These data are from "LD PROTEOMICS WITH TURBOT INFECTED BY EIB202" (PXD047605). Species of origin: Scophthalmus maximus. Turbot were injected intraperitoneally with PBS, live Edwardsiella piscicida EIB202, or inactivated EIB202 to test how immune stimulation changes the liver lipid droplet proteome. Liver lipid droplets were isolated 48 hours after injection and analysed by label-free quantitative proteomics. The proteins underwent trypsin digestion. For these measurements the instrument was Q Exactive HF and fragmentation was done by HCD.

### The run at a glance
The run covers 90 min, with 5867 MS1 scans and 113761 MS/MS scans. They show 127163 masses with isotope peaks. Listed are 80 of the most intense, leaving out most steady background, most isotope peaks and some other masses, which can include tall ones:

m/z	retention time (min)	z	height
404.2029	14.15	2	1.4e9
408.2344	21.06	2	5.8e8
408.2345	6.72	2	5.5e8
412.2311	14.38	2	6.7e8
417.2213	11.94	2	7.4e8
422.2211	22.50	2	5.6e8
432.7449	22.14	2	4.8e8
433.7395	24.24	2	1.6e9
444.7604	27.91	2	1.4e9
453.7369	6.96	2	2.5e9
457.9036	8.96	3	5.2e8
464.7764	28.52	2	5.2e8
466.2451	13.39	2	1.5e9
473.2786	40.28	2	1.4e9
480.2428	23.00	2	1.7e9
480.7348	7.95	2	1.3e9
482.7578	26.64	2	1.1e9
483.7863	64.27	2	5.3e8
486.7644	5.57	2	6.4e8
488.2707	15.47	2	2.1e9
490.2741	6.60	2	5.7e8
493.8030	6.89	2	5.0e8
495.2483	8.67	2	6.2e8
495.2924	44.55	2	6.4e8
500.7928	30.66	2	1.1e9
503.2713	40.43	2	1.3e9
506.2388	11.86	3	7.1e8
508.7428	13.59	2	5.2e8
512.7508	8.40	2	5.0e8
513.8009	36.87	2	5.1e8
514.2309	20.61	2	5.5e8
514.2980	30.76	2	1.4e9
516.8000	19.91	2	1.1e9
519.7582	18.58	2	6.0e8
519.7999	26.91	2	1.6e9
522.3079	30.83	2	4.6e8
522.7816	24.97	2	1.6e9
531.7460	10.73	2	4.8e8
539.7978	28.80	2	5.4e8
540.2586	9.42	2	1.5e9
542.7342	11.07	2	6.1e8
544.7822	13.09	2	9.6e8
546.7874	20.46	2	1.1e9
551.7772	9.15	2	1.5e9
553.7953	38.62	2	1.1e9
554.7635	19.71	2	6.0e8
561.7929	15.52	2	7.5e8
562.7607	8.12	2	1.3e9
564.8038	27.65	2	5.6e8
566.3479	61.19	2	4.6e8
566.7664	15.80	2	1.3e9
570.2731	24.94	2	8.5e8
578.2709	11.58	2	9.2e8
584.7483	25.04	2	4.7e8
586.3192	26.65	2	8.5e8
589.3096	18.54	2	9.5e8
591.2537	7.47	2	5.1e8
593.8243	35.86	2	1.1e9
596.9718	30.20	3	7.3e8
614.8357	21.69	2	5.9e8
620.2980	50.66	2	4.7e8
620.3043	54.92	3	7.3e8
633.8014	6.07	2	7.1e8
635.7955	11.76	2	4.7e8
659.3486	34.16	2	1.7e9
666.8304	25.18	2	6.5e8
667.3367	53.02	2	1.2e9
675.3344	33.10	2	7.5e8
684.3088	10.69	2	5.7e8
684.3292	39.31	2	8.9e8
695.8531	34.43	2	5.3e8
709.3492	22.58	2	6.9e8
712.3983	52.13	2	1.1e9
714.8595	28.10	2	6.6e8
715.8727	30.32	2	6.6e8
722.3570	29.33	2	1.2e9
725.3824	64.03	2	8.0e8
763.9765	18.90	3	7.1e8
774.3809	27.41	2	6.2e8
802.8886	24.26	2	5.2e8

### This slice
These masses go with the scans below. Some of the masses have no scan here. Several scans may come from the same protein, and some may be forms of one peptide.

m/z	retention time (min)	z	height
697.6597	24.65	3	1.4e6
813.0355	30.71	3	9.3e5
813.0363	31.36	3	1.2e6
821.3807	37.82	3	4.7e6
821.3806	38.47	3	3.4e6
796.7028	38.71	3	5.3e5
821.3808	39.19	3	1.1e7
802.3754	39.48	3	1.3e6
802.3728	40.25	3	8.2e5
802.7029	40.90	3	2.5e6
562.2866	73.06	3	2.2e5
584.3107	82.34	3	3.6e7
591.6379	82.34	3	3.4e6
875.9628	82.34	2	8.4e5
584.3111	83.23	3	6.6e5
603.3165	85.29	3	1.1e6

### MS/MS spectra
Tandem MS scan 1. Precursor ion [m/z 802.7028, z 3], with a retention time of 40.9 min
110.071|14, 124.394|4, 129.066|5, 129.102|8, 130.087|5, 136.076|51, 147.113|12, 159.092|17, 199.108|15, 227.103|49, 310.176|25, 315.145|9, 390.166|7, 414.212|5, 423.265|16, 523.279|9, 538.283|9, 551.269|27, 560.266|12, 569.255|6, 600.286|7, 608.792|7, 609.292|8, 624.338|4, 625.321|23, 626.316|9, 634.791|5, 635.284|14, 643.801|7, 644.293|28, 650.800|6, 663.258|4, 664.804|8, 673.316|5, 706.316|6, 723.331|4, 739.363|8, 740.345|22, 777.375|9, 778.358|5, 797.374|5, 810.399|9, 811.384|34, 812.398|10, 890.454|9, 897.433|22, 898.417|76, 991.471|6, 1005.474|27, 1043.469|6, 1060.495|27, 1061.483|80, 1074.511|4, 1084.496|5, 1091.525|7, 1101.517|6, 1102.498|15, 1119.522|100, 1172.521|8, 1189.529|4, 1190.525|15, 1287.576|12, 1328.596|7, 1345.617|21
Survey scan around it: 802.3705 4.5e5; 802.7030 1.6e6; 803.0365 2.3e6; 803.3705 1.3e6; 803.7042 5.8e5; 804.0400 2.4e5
Assignment: GAWVHPEIDNPEYSADSN(+0.98)IYK
Certainty: confident, 98%
From: Calreticulin (calr3b, A0A8D3C1W1)
Peak labels:
| m/z | ion |
|---|---|
| 147.113 | y1 |
| 310.176 | y2 |
| 423.265 | y3 |
| 538.283 | y4 |
| 625.321 | y5 |
| 740.345 | y6 |
| 811.384 | y7 |
| 898.417 | y8 |
| 1061.483 | y9 |
| 1190.525 | y10 |
| 1287.576 | y11 |
| 644.293 | y11++ |
| 129.066 | b2 |
| 315.145 | b3 |
| 414.212 | b4 |
| 551.269 | b5 |
| 777.375 | b7 |
| 890.454 | b8 |
| 1005.474 | b9 |
| 1119.522 | b10 |
| 560.266 | b10++ |
| 608.792 | b11++ |
| 1345.617 | b12 |
| 673.316 | b12++ |
| 129.102 | y1-H2O |
| 130.087 | y1-NH3 |
| 1043.469 | y9-H2O |
| 1172.521 | y10-H2O |
| 635.284 | y11-H2O++ |
| 1101.517 | b10-H2O |
| 1102.498 | b10-NH3 |
| 600.286 | b11-NH3++ |
| 1328.596 | b12-NH3 |
| 664.804 | b12-NH3++ |
| 523.279 | a5 |
| 1091.525 | a10 |
| 199.108 | int(PE-CO) |
| 227.103 | int(PE) |
| 390.166 | int(PEY) |
| 569.255 | int(PEIDN) |
| 110.071 | H immonium |
| 136.076 | Y immonium |
| 159.092 | W immonium |
| 609.292 | b11++ 13C |

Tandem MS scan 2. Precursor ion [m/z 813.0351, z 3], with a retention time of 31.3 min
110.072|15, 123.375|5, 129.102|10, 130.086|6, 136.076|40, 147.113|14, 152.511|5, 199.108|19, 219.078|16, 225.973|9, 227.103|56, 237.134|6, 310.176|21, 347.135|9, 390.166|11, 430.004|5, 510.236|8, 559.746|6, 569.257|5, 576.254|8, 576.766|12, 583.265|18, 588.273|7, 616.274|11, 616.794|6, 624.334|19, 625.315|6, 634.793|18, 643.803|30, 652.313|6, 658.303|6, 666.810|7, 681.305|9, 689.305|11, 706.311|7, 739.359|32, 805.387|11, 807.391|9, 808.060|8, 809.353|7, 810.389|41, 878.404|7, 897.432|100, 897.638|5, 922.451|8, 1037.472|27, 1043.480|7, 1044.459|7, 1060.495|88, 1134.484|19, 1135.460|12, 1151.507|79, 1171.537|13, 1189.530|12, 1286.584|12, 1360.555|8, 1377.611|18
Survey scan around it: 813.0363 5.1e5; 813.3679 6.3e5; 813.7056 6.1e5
Assignment: GAW(+31.99)VHPEIDNPEYSADSNIYK
Certainty: fairly confident, 85%
From: Calreticulin (calr3b, A0A8D3C1W1)
Peak labels:
| m/z | ion |
|---|---|
| 147.113 | y1 |
| 310.176 | y2 |
| 624.334 | y5 |
| 739.359 | y6 |
| 810.389 | y7 |
| 897.432 | y8 |
| 1060.495 | y9 |
| 1189.530 | y10 |
| 1286.584 | y11 |
| 643.803 | y11++ |
| 347.135 | b3 |
| 583.265 | b5 |
| 809.353 | b7 |
| 922.451 | b8 |
| 1037.472 | b9 |
| 1151.507 | b10 |
| 576.254 | b10++ |
| 1377.611 | b12 |
| 689.305 | b12++ |
| 129.102 | y1-H2O |
| 130.086 | y1-NH3 |
| 1043.480 | y9-NH3 |
| 1171.537 | y10-H2O |
| 634.793 | y11-H2O++ |
| 510.236 | b9-H2O++ |
| 1134.484 | b10-NH3 |
| 616.274 | b11-NH3++ |
| 1360.555 | b12-NH3 |
| 199.108 | int(PE-CO) |
| 227.103 | int(PE) |
| 237.134 | int(VH) |
| 390.166 | int(PEY) |
| 569.257 | int(PEIDN) |
| 110.072 | H immonium |
| 136.076 | Y immonium |

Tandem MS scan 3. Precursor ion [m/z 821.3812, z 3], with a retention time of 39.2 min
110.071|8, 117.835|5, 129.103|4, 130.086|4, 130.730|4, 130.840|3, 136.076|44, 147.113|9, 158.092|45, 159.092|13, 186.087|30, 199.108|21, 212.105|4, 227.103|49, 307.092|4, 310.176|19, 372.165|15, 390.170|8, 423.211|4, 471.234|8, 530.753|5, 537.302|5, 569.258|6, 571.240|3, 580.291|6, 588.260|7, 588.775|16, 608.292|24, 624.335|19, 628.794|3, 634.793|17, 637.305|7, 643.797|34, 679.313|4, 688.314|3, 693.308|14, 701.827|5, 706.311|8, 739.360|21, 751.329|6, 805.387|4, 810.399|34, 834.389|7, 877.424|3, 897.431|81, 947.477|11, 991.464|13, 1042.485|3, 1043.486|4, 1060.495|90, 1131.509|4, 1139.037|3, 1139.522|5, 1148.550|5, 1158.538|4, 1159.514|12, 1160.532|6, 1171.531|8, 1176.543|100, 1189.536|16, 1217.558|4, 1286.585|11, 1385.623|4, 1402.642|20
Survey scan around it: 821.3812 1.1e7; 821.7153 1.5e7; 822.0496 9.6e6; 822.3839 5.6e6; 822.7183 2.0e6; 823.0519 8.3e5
Against scan 2, the neutral mass is about 25.04 Da heavier. Recurring here: that scan's y5, y6, y7, y8, y9, y10, y11 and y11++. Moved by the same mass: scan 2's b3 to 372.165, b5 to 608.292, b7 to 834.389, b8 to 947.477, b10 to 1176.543.
Assignment: (+57.02)-GAWVHPEIDNPEYSADSNIYK
Certainty: leaning, 65%
From: Calreticulin (calr3b, A0A8D3C1W1), if the peptide is right
Peak labels:
| m/z | ion |
|---|---|
| 147.113 | y1 |
| 310.176 | y2 |
| 537.302 | y4 |
| 624.335 | y5 |
| 739.360 | y6 |
| 810.399 | y7 |
| 897.431 | y8 |
| 1060.495 | y9 |
| 530.753 | y9++ |
| 1189.536 | y10 |
| 1286.585 | y11 |
| 643.797 | y11++ |
| 1139.037 | y19++ |
| 186.087 | b2 |
| 372.165 | b3 |
| 471.234 | b4 |
| 608.292 | b5 |
| 834.389 | b7 |
| 947.477 | b8 |
| 1176.543 | b10 |
| 588.775 | b10++ |
| 637.305 | b11++ |
| 1402.642 | b12 |
| 701.827 | b12++ |
| 129.103 | y1-H2O |
| 130.086 | y1-NH3 |
| 1042.485 | y9-H2O |
| 1171.531 | y10-H2O |
| 634.793 | y11-H2O++ |
| 1158.538 | b10-H2O |
| 1159.514 | b10-NH3 |
| 628.794 | b11-NH3++ |
| 1385.623 | b12-NH3 |
| 693.308 | b12-NH3++ |
| 158.092 | a2 |
| 1148.550 | a10 |
| 199.108 | int(PE-CO) |
| 212.105 | int(NP) |
| 227.103 | int(PE) |
| 423.211 | int(WVH) |
| 569.258 | int(PEIDN) |
| 110.071 | H immonium |
| 136.076 | Y immonium |
| 159.092 | W immonium |
| 1043.486 | y9-H2O 13C |

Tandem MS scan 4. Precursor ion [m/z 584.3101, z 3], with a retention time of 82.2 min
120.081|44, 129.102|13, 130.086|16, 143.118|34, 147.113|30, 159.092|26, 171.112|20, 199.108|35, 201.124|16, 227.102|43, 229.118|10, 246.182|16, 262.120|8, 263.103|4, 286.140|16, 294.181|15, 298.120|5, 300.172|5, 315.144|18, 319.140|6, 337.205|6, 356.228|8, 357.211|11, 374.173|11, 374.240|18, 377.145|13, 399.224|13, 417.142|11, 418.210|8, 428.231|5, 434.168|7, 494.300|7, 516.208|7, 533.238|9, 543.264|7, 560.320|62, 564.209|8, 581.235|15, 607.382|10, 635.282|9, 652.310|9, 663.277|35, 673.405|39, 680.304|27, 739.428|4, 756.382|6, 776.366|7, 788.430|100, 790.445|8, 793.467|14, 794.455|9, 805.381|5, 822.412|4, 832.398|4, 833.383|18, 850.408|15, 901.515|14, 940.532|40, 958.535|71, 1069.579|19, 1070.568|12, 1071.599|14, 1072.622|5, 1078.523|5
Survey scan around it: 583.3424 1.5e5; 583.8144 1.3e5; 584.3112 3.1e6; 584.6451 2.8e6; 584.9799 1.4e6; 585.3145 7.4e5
Assignment: FDNFGVLGLDLWQVK
Certainty: confident, 99%
From: Calreticulin (calr3b, A0A8D3C1W1)
Peak labels:
| m/z | ion |
|---|---|
| 147.113 | y1 |
| 246.182 | y2 |
| 374.240 | y3 |
| 560.320 | y4 |
| 673.405 | y5 |
| 337.205 | y5++ |
| 788.430 | y6 |
| 901.515 | y7 |
| 958.535 | y8 |
| 263.103 | b2 |
| 377.145 | b3 |
| 581.235 | b5 |
| 680.304 | b6 |
| 850.408 | b8 |
| 1078.523 | b10 |
| 129.102 | y1-H2O |
| 130.086 | y1-NH3 |
| 356.228 | y3-H2O |
| 357.211 | y3-NH3 |
| 940.532 | y8-H2O |
| 564.209 | b5-NH3 |
| 663.277 | b6-NH3 |
| 776.366 | b7-NH3 |
| 832.398 | b8-H2O |
| 833.383 | b8-NH3 |
| 652.310 | a6 |
| 822.412 | a8 |
| 143.118 | int(LG-CO) |
| 171.112 | int(LG) |
| 201.124 | int(LD-CO) |
| 229.118 | int(LD) |
| 262.120 | int(NF) |
| 286.140 | int(GLD) |
| 300.172 | int(LW) |
| 315.144 | int(WQ) |
| 319.140 | int(NFG) |
| 399.224 | int(LGLD) |
| 418.210 | int(NFGV) |
| 428.231 | int(LWQ) |
| 434.168 | int(DNFG) |
| 120.081 | F immonium |
| 159.092 | W immonium |

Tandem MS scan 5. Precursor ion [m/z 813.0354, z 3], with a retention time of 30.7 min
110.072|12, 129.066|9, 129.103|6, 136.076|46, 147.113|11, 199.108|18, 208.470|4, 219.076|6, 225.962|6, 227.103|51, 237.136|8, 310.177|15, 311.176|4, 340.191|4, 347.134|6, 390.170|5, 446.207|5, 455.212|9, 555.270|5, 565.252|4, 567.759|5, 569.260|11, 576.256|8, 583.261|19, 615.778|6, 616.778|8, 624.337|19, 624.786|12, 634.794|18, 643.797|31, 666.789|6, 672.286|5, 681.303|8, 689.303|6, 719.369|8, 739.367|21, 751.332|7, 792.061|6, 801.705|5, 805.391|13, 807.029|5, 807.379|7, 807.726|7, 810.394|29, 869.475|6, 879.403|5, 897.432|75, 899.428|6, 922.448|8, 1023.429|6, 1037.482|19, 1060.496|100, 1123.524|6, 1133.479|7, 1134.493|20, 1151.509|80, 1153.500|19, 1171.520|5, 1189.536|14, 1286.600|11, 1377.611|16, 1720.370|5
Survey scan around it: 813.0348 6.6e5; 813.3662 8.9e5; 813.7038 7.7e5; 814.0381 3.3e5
Same precursor as scan 2. The peaks in common include scan 2's y5, y6, y7, y8, y9, y10, y11 and y11++.
Assignment: GAW(+31.99)VHPEIDNPEYSADSNIYK
Certainty: fairly confident, 90%
From: Calreticulin (calr3b, A0A8D3C1W1)
Peak labels:
| m/z | ion |
|---|---|
| 147.113 | y1 |
| 310.177 | y2 |
| 624.337 | y5 |
| 739.367 | y6 |
| 810.394 | y7 |
| 897.432 | y8 |
| 1060.496 | y9 |
| 1189.536 | y10 |
| 1286.600 | y11 |
| 643.797 | y11++ |
| 879.403 | y15++ |
| 129.066 | b2 |
| 347.134 | b3 |
| 446.207 | b4 |
| 583.261 | b5 |
| 922.448 | b8 |
| 1037.482 | b9 |
| 1151.509 | b10 |
| 576.256 | b10++ |
| 624.786 | b11++ |
| 1377.611 | b12 |
| 689.303 | b12++ |
| 129.103 | y1-H2O |
| 1171.520 | y10-H2O |
| 634.794 | y11-H2O++ |
| 565.252 | b5-H2O |
| 1133.479 | b10-H2O |
| 1134.493 | b10-NH3 |
| 615.778 | b11-H2O++ |
| 555.270 | a5 |
| 1123.524 | a10 |
| 807.029 | p-H2O+++ |
| 199.108 | int(PE-CO) |
| 227.103 | int(PE) |
| 237.136 | int(VH) |
| 455.212 | int(PEID) |
| 569.260 | int(PEIDN) |
| 110.072 | H immonium |
| 136.076 | Y immonium |

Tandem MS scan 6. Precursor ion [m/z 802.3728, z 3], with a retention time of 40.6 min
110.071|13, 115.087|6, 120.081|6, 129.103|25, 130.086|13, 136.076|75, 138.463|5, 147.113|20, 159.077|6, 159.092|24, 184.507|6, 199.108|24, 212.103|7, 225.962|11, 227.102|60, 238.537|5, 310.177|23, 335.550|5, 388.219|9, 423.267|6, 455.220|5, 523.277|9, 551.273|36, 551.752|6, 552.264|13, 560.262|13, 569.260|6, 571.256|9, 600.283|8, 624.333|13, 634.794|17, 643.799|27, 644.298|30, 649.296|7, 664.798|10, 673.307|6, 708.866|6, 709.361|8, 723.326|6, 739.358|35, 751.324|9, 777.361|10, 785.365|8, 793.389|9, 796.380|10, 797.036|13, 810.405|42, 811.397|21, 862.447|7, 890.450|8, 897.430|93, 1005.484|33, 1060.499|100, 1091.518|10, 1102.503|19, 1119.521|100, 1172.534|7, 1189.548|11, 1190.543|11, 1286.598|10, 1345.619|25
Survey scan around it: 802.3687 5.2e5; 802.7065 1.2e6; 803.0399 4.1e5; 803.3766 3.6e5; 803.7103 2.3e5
Against scan 1, the neutral mass is about 0.99 Da lighter. The peaks in common include scan 1's b9, b10, b10++, b12, b12++, y1, y2 and y3. Shifted by that mass: that scan's y5 to 624.333, y6 to 739.358, y7 to 810.405, y8 to 897.430, y9 to 1060.499.
Assignment: GAWVHPEIDNPEYSADSNIYK
Certainty: confident, 99%
From: Calreticulin (calr3b, A0A8D3C1W1)
Peak labels:
| m/z | ion |
|---|---|
| 147.113 | y1 |
| 310.177 | y2 |
| 423.267 | y3 |
| 624.333 | y5 |
| 739.358 | y6 |
| 810.405 | y7 |
| 897.430 | y8 |
| 1060.499 | y9 |
| 1189.548 | y10 |
| 1286.598 | y11 |
| 643.799 | y11++ |
| 551.273 | b5 |
| 777.361 | b7 |
| 890.450 | b8 |
| 1005.484 | b9 |
| 1119.521 | b10 |
| 560.262 | b10++ |
| 1345.619 | b12 |
| 673.307 | b12++ |
| 129.103 | y1-H2O |
| 130.086 | y1-NH3 |
| 1172.534 | y10-NH3 |
| 634.794 | y11-H2O++ |
| 1102.503 | b10-NH3 |
| 551.752 | b10-NH3++ |
| 600.283 | b11-NH3++ |
| 664.798 | b12-NH3++ |
| 523.277 | a5 |
| 796.380 | p-H2O+++ |
| 159.077 | int(SA) |
| 199.108 | int(PE-CO) |
| 212.103 | int(NP) |
| 227.102 | int(PE) |
| 569.260 | int(PEIDN) |
| 110.071 | H immonium |
| 136.076 | Y immonium |
| 159.092 | W immonium |
| 644.298 | y11++ 13C |
| 1190.543 | y10 13C |

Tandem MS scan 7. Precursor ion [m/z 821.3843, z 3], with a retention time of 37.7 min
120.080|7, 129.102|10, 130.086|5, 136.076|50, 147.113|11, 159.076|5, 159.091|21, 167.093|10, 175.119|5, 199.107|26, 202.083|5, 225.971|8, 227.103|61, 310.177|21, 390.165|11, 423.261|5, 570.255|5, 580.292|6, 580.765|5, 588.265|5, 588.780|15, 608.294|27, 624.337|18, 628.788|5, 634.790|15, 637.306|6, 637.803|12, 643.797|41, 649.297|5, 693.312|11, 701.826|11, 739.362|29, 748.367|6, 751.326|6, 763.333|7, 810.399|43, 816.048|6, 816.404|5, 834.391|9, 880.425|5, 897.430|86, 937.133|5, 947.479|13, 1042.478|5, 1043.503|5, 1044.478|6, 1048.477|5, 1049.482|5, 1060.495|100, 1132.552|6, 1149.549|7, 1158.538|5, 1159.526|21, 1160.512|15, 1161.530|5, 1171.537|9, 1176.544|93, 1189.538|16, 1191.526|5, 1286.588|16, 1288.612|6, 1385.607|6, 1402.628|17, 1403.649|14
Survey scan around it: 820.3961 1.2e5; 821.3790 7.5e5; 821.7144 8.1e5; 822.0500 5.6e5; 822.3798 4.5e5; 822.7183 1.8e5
Compared with scan 6, the neutral mass is about 57.03 Da heavier. Shared peaks include that scan's y5, y6, y7, y8, y9, y10, y11 and y11++. Moved by the same mass, divided by the ion's charge: that scan's b5 to 608.294, b7 to 834.391, b8 to 947.479, b10 to 1176.544, b10++ to 588.780.
Assignment: GAWVH(+57.02)PEIDNPEYSADSNIYK
Certainty: tentative, 60%
Could also be: (+57.02)-GAWVHPEIDNPEYSADSNIYK - doubtful, 10%
From: Calreticulin (calr3b, A0A8D3C1W1), if the peptide is right
Peak labels for the first candidate:
| m/z | ion |
|---|---|
| 147.113 | y1 |
| 310.177 | y2 |
| 423.261 | y3 |
| 624.337 | y5 |
| 739.362 | y6 |
| 810.399 | y7 |
| 897.430 | y8 |
| 1060.495 | y9 |
| 1189.538 | y10 |
| 1286.588 | y11 |
| 643.797 | y11++ |
| 608.294 | b5 |
| 834.391 | b7 |
| 947.479 | b8 |
| 1176.544 | b10 |
| 588.780 | b10++ |
| 637.306 | b11++ |
| 1402.628 | b12 |
| 701.826 | b12++ |
| 129.102 | y1-H2O |
| 130.086 | y1-NH3 |
| 1042.478 | y9-H2O |
| 1171.537 | y10-H2O |
| 634.790 | y11-H2O++ |
| 1158.538 | b10-H2O |
| 1159.526 | b10-NH3 |
| 628.788 | b11-NH3++ |
| 1385.607 | b12-NH3 |
| 693.312 | b12-NH3++ |
| 159.076 | int(SA) |
| 199.107 | int(PE-CO) |
| 202.083 | int(SN) |
| 227.103 | int(PE) |
| 390.165 | int(PEY) |
| 136.076 | Y immonium |
| 159.091 | W immonium |

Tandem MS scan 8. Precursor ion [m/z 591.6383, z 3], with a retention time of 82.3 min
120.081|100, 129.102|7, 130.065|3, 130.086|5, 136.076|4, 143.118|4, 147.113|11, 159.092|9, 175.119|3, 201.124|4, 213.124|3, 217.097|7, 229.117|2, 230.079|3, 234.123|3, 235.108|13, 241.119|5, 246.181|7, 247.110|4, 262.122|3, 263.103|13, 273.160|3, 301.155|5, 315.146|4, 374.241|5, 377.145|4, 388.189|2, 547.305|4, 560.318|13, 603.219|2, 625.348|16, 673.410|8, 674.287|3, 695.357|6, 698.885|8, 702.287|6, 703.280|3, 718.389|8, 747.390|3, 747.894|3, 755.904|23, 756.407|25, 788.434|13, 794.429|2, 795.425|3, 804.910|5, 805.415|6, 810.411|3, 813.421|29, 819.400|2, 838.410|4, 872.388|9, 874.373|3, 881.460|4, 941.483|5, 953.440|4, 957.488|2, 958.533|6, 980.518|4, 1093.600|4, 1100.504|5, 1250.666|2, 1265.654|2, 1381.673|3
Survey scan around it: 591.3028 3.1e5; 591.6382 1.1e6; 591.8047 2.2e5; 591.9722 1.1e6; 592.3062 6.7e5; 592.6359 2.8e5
Compared with scan 4, the neutral mass is about 21.98 Da heavier. Recurring here: that scan's b2, b3, y1, y2, y3, y4 and y5. Shifted by that mass: scan 4's b10 to 1100.504, y6 to 810.411, y8 to 980.518.
Assignment: FDNFGVLGLDLWQVK with a sodium ion in place of a proton (+21.982 Da) (unlocalised)
Certainty: fairly confident, 90%
From: Calreticulin (calr3b, A0A8D3C1W1)
Peak labels:
| m/z | ion |
|---|---|
| 147.113 | y1 |
| 246.181 | y2 |
| 374.241 | y3 |
| 560.318 | y4 |
| 673.410 | y5 |
| 810.411 | y6 |
| 980.518 | y8 |
| 1093.600 | y9 |
| 547.305 | y9++ |
| 625.348 | y11++ |
| 698.885 | y12++ |
| 755.904 | y13++ |
| 813.421 | y14++ |
| 263.103 | b2 |
| 377.145 | b3 |
| 1100.504 | b10 |
| 129.102 | y1-H2O |
| 130.086 | y1-NH3 |
| 747.390 | y13-NH3++ |
| 804.910 | y14-NH3++ |
| 235.108 | a2 |
| 230.079 | int(DN) |
| 315.146 | int(WQ) |
| 120.081 | F immonium |
| 159.092 | W immonium |
| 747.894 | y13-NH3++ 13C |
| 756.407 | y13++ 13C |
| 805.415 | y14-NH3++ 13C |

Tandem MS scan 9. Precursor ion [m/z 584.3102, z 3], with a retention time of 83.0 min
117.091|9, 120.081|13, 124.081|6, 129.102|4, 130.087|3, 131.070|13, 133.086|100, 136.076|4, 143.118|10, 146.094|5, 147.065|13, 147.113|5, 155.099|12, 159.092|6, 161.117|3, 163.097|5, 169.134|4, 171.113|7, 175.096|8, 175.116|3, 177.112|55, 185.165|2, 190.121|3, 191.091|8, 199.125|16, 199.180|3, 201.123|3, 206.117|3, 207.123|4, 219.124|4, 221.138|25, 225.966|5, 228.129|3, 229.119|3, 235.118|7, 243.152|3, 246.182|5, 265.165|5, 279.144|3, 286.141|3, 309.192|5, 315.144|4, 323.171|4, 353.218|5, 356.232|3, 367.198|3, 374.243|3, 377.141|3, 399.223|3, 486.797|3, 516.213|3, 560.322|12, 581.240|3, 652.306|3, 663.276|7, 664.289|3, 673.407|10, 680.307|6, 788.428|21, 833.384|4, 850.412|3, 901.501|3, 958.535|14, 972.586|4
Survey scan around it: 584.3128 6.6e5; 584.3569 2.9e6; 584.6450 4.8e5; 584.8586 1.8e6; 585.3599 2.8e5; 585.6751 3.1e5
Same precursor as scan 4. Shared peaks include that scan's y1, y2, y3, y4, y5, y6, y7 and y8.
Assignment: FDNFGVLGLDLWQVK
Certainty: confident, 99%
From: Calreticulin (calr3b, A0A8D3C1W1)
Peak labels:
| m/z | ion |
|---|---|
| 147.113 | y1 |
| 246.182 | y2 |
| 374.243 | y3 |
| 560.322 | y4 |
| 673.407 | y5 |
| 788.428 | y6 |
| 901.501 | y7 |
| 958.535 | y8 |
| 377.141 | b3 |
| 581.240 | b5 |
| 680.307 | b6 |
| 850.412 | b8 |
| 129.102 | y1-H2O |
| 130.087 | y1-NH3 |
| 356.232 | y3-H2O |
| 663.276 | b6-NH3 |
| 833.384 | b8-NH3 |
| 652.306 | a6 |
| 286.141 | int(GLD) |
| 399.223 | int(LGLD) |
| 120.081 | F immonium |
| 159.092 | W immonium |

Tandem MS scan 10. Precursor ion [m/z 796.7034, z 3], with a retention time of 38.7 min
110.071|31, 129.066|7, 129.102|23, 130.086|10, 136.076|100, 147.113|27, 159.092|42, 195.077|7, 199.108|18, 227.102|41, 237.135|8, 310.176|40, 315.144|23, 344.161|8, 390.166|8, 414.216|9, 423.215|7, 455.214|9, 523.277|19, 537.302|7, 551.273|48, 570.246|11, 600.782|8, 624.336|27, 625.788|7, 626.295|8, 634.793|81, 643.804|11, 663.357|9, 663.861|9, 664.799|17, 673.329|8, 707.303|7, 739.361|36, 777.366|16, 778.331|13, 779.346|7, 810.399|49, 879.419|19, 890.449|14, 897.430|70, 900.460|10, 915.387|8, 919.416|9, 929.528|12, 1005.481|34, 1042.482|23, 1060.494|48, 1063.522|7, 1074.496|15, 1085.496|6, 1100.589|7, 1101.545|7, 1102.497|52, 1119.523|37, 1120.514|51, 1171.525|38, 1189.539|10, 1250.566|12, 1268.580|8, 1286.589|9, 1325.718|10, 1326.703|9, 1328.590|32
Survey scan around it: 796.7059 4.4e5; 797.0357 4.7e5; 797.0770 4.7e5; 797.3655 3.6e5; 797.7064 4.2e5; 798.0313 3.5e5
Against scan 6, the neutral mass is about 17.01 Da lighter. Recurring here: that scan's y5, y6, y7, y8, y9, y10, y11 and y11++. Moved by the same mass, divided by the ion's charge: scan 6's b10 to 1102.497, b12 to 1328.590, b12++ to 664.799.
Assignment: GAWVHPEIDN(-17.03)PEYSADSNIYK
Certainty: fairly confident, 90%
From: Calreticulin (calr3b, A0A8D3C1W1)
Peak labels:
| m/z | ion |
|---|---|
| 147.113 | y1 |
| 310.176 | y2 |
| 537.302 | y4 |
| 624.336 | y5 |
| 739.361 | y6 |
| 810.399 | y7 |
| 897.430 | y8 |
| 1060.494 | y9 |
| 1189.539 | y10 |
| 1286.589 | y11 |
| 643.804 | y11++ |
| 919.416 | y16++ |
| 129.066 | b2 |
| 315.144 | b3 |
| 414.216 | b4 |
| 551.273 | b5 |
| 777.366 | b7 |
| 890.449 | b8 |
| 1005.481 | b9 |
| 1102.497 | b10 |
| 1328.590 | b12 |
| 664.799 | b12++ |
| 129.102 | y1-H2O |
| 130.086 | y1-NH3 |
| 879.419 | y8-H2O |
| 1042.482 | y9-H2O |
| 1171.525 | y10-H2O |
| 1268.580 | y11-H2O |
| 634.793 | y11-H2O++ |
| 523.277 | a5 |
| 1074.496 | a10 |
| 195.077 | int(N(-17.03)P) |
| 199.108 | int(PE-CO) |
| 227.102 | int(PE) |
| 237.135 | int(VH) |
| 390.166 | int(PEY) |
| 423.215 | int(WVH) |
| 455.214 | int(PEID) |
| 110.071 | H immonium |
| 136.076 | Y immonium |
| 159.092 | W immonium |

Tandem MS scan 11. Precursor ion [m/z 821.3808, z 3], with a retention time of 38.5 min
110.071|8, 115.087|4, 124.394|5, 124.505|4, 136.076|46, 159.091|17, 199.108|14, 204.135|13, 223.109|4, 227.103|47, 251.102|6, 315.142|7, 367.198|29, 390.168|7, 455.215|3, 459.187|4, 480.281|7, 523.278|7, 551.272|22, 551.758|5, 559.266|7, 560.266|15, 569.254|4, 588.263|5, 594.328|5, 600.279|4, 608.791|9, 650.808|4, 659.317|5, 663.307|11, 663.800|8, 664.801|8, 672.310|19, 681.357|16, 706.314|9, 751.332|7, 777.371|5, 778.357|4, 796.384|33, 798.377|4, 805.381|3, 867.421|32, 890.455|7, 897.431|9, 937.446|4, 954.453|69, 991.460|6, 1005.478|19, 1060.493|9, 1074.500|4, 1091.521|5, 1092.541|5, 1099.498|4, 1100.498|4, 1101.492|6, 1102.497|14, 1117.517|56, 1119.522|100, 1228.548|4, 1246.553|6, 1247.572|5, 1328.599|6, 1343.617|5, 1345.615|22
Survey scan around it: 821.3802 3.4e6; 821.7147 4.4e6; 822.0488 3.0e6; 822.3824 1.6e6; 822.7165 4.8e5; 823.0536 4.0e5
Assignment: none found

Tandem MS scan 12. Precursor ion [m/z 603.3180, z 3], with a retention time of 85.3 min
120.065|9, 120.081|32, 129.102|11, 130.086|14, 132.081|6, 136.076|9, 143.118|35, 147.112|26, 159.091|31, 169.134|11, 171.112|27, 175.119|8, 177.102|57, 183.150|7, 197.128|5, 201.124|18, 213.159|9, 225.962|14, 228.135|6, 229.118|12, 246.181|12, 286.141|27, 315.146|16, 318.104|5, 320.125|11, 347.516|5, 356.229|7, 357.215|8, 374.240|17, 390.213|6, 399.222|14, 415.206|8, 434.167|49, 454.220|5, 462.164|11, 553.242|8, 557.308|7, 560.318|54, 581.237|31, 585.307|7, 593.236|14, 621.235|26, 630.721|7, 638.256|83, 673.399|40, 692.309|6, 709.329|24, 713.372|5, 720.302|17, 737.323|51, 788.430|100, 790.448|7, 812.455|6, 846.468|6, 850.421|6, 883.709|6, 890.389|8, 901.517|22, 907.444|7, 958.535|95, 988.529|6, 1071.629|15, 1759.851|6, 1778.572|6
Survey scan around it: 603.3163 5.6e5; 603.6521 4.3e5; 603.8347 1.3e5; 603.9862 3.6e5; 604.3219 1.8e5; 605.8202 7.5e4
Compared with scan 9, the neutral mass is about 57.02 Da heavier. The peaks in common include that scan's y1, y2, y3, y4, y5, y6, y7 and y8. Moved by the same mass: scan 9's b3 to 434.167, b5 to 638.256, b6 to 737.323, b8 to 907.444.
Assignment: (+57.02)-FDNFGVLGLDLWQVK
Certainty: leaning, 70%
From: Calreticulin (calr3b, A0A8D3C1W1), if the peptide is right
Peak labels:
| m/z | ion |
|---|---|
| 147.112 | y1 |
| 246.181 | y2 |
| 374.240 | y3 |
| 560.318 | y4 |
| 673.399 | y5 |
| 788.430 | y6 |
| 901.517 | y7 |
| 958.535 | y8 |
| 1071.629 | y9 |
| 320.125 | b2 |
| 434.167 | b3 |
| 581.237 | b4 |
| 638.256 | b5 |
| 737.323 | b6 |
| 850.421 | b7 |
| 907.444 | b8 |
| 129.102 | y1-H2O |
| 130.086 | y1-NH3 |
| 356.229 | y3-H2O |
| 357.215 | y3-NH3 |
| 621.235 | b5-NH3 |
| 720.302 | b6-NH3 |
| 177.102 | a1 |
| 553.242 | a4 |
| 709.329 | a6 |
| 143.118 | int(LG-CO) |
| 171.112 | int(LG) |
| 201.124 | int(LD-CO) |
| 213.159 | int(VL) |
| 228.135 | int(QV) |
| 229.118 | int(LD) |
| 286.141 | int(GLD) |
| 315.146 | int(WQ) |
| 399.222 | int(LGLD) |
| 120.081 | F immonium |
| 159.091 | W immonium |

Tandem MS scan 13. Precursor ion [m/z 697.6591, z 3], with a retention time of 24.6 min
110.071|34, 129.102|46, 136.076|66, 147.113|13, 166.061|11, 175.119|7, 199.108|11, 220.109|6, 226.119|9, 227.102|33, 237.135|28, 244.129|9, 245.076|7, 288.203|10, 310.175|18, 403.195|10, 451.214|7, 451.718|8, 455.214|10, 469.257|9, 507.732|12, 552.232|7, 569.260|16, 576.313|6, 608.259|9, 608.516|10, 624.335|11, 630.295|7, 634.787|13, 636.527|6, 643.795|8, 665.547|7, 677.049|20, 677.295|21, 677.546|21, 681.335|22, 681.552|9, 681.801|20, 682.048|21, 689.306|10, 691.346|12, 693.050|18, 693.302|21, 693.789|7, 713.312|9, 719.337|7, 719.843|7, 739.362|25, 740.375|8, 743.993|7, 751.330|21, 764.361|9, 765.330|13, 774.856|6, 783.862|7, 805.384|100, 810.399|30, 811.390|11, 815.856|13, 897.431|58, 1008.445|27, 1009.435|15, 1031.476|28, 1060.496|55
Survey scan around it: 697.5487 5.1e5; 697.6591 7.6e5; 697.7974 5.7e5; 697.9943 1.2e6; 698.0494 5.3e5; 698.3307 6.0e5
Relative to scan 6, the neutral mass is about 314.14 Da lighter. Shared peaks include scan 6's y1, y2, y5, y6, y7, y8, y9 and y11++. Moved by the same mass, divided by the ion's charge: scan 6's b5 to 237.135 (b2 here), b8 to 576.313 (b5 here), b9 to 691.346 (b6 here), b10 to 805.384 (b7 here), b10++ to 403.195 (b7++ here).
Assignment: VHPEIDNPEYSADSNIYK
Certainty: confident, 99%
From: Calreticulin (calr3b, A0A8D3C1W1)
Peak labels:
| m/z | ion |
|---|---|
| 147.113 | y1 |
| 310.175 | y2 |
| 624.335 | y5 |
| 739.362 | y6 |
| 810.399 | y7 |
| 897.431 | y8 |
| 1060.496 | y9 |
| 643.795 | y11++ |
| 237.135 | b2 |
| 576.313 | b5 |
| 691.346 | b6 |
| 805.384 | b7 |
| 403.195 | b7++ |
| 451.718 | b8++ |
| 1031.476 | b9 |
| 129.102 | y1-H2O |
| 634.787 | y11-H2O++ |
| 507.732 | b9-NH3++ |
| 199.108 | int(PE-CO) |
| 227.102 | int(PE) |
| 455.214 | int(PEID) |
| 569.260 | int(PEIDN) |
| 110.071 | H immonium |
| 136.076 | Y immonium |

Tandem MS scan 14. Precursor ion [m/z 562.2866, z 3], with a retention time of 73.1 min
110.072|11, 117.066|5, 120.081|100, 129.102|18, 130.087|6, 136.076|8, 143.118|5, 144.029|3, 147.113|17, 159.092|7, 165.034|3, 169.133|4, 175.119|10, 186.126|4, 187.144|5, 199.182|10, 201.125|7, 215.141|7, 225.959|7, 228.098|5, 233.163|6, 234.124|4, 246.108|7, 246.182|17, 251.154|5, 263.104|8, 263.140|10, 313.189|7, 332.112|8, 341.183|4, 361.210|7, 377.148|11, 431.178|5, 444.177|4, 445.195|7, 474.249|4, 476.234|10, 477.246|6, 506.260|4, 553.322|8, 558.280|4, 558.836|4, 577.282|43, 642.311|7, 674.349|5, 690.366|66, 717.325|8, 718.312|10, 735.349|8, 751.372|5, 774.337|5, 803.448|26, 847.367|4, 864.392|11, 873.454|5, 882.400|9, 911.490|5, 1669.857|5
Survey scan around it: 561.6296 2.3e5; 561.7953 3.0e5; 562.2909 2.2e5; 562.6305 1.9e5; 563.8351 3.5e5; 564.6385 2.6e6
Assignment: SGTIFDNFLITDDVK
Certainty: confident, 99%
From: Calreticulin (calr3b, A0A8D3C1W1)
Peak labels:
| m/z | ion |
|---|---|
| 147.113 | y1 |
| 246.182 | y2 |
| 361.210 | y3 |
| 476.234 | y4 |
| 577.282 | y5 |
| 690.366 | y6 |
| 803.448 | y7 |
| 246.108 | b3 |
| 506.260 | b5 |
| 882.400 | b8 |
| 129.102 | y1-H2O |
| 130.087 | y1-NH3 |
| 228.098 | b3-H2O |
| 341.183 | b4-H2O |
| 717.325 | b7-H2O |
| 864.392 | b8-H2O |
| 117.066 | a2 |
| 187.144 | int(TI-CO) |
| 215.141 | int(TI) |
| 263.104 | int(FD) |
| 377.148 | int(FDN) |
| 431.178 | int(TDDV) |
| 445.195 | int(ITDD) |
| 120.081 | F immonium |

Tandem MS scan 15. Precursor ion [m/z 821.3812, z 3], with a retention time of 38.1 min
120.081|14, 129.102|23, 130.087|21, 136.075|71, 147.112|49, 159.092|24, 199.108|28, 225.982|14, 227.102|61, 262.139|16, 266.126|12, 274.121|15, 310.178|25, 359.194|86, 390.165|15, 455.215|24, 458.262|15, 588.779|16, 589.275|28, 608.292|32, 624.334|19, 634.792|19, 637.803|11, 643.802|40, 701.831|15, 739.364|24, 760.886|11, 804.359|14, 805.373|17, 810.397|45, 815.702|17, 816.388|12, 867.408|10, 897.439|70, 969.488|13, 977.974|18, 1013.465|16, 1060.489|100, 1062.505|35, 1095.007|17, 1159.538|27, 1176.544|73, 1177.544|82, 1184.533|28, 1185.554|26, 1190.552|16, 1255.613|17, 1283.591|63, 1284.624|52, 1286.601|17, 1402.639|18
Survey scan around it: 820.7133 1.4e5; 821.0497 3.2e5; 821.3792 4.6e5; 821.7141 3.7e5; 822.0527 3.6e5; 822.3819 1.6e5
Relative to scan 6, the neutral mass is about 57.03 Da heavier. Recurring here: that scan's y2, y5, y6, y7, y8, y9, y11 and y11++. Moved by the same mass, divided by the ion's charge: that scan's b5 to 608.292, b9 to 1062.505, b10 to 1176.544, b10++ to 588.779, b12 to 1402.639.
Assignment: GAWVH(+57.02)PEIDNPEYSADSNIYK
Certainty: tentative, 55%
Could also be: (+57.02)-GAWVHPEIDNPEYSADSNIYK - doubtful, 5%
From: Calreticulin (calr3b, A0A8D3C1W1), if the peptide is right
Peak labels for the first candidate:
| m/z | ion |
|---|---|
| 147.112 | y1 |
| 310.178 | y2 |
| 624.334 | y5 |
| 739.364 | y6 |
| 810.397 | y7 |
| 897.439 | y8 |
| 1060.489 | y9 |
| 1286.601 | y11 |
| 643.802 | y11++ |
| 608.292 | b5 |
| 1062.505 | b9 |
| 1176.544 | b10 |
| 588.779 | b10++ |
| 1402.639 | b12 |
| 701.831 | b12++ |
| 129.102 | y1-H2O |
| 130.087 | y1-NH3 |
| 634.792 | y11-H2O++ |
| 816.388 | b7-H2O |
| 1159.538 | b10-NH3 |
| 815.702 | p-NH3+++ |
| 199.108 | int(PE-CO) |
| 227.102 | int(PE) |
| 390.165 | int(PEY) |
| 455.215 | int(PEID) |
| 136.075 | Y immonium |
| 159.092 | W immonium |
| 1177.544 | b10 13C |

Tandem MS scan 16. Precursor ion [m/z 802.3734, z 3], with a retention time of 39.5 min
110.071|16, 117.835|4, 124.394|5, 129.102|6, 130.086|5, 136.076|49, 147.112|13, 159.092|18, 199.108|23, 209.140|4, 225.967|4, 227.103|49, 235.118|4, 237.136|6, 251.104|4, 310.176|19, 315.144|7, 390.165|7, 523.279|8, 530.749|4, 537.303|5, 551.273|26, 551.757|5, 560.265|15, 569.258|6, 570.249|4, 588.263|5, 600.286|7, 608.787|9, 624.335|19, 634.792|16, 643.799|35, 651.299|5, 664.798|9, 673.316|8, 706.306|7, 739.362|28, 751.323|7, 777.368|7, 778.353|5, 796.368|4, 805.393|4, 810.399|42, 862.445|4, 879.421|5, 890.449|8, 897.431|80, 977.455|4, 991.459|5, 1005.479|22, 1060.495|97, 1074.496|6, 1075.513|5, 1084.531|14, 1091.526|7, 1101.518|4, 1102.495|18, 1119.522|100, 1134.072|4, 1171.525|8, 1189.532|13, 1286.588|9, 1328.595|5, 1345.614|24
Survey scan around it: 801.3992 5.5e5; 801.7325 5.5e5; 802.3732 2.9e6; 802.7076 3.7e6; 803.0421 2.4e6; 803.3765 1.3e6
Same precursor as scan 6. Recurring here: scan 6's y5, y6, y7, y8, y9, y10, y11 and y11++.
Assignment: GAWVHPEIDNPEYSADSNIYK
Certainty: confident, 99%
From: Calreticulin (calr3b, A0A8D3C1W1)
Peak labels:
| m/z | ion |
|---|---|
| 147.112 | y1 |
| 310.176 | y2 |
| 537.303 | y4 |
| 624.335 | y5 |
| 739.362 | y6 |
| 810.399 | y7 |
| 897.431 | y8 |
| 1060.495 | y9 |
| 530.749 | y9++ |
| 1189.532 | y10 |
| 1286.588 | y11 |
| 643.799 | y11++ |
| 315.144 | b3 |
| 551.273 | b5 |
| 777.368 | b7 |
| 890.449 | b8 |
| 1005.479 | b9 |
| 1119.522 | b10 |
| 560.265 | b10++ |
| 608.787 | b11++ |
| 1345.614 | b12 |
| 673.316 | b12++ |
| 129.102 | y1-H2O |
| 130.086 | y1-NH3 |
| 879.421 | y8-H2O |
| 1171.525 | y10-H2O |
| 634.792 | y11-H2O++ |
| 1101.518 | b10-H2O |
| 1102.495 | b10-NH3 |
| 551.757 | b10-NH3++ |
| 1328.595 | b12-NH3 |
| 664.798 | b12-NH3++ |
| 523.279 | a5 |
| 1091.526 | a10 |
| 796.368 | p-H2O+++ |
| 199.108 | int(PE-CO) |
| 209.140 | int(VH-CO) |
| 227.103 | int(PE) |
| 235.118 | int(HP) |
| 237.136 | int(VH) |
| 251.104 | int(YS) |
| 390.165 | int(PEY) |
| 569.258 | int(PEIDN) |
| 110.071 | H immonium |
| 136.076 | Y immonium |
| 159.092 | W immonium |

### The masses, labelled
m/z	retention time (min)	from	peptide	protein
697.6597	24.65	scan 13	VHPEIDNPEYSADSNIYK	calr3b
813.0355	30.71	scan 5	GAW(+31.99)VHPEIDNPEYSADSNIYK	calr3b
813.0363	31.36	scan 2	GAW(+31.99)VHPEIDNPEYSADSNIYK	calr3b
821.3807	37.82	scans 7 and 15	GAWVH(+57.02)PEIDNPEYSADSNIYK (uncertain)	calr3b, if the peptide is right
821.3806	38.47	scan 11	unassigned	-
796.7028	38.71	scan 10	GAWVHPEIDN(-17.03)PEYSADSNIYK	calr3b
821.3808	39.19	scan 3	(+57.02)-GAWVHPEIDNPEYSADSNIYK (uncertain)	calr3b, if the peptide is right
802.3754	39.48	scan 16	GAWVHPEIDNPEYSADSNIYK	calr3b
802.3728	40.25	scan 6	GAWVHPEIDNPEYSADSNIYK	calr3b
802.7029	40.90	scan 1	GAWVHPEIDNPEYSADSN(+0.98)IYK	calr3b
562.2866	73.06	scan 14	SGTIFDNFLITDDVK	calr3b
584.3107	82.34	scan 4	FDNFGVLGLDLWQVK	calr3b
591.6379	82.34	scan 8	FDNFGVLGLDLWQVK plus a sodium ion in place of a proton (+21.982 Da), site not determined	calr3b
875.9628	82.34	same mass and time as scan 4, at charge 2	FDNFGVLGLDLWQVK	calr3b
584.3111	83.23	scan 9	FDNFGVLGLDLWQVK	calr3b
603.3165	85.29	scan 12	(+57.02)-FDNFGVLGLDLWQVK (uncertain)	calr3b, if the peptide is right

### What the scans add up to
- Scans 1, 2, 4, 5, 6, 8, 9, 10, 13, 14 and 16: 4 peptides of Calreticulin (calr3b, A0A8D3C1W1). These scans cover residues 290-340 of its 424 residues. Scans 3, 7, 12 and 15 may belong here too.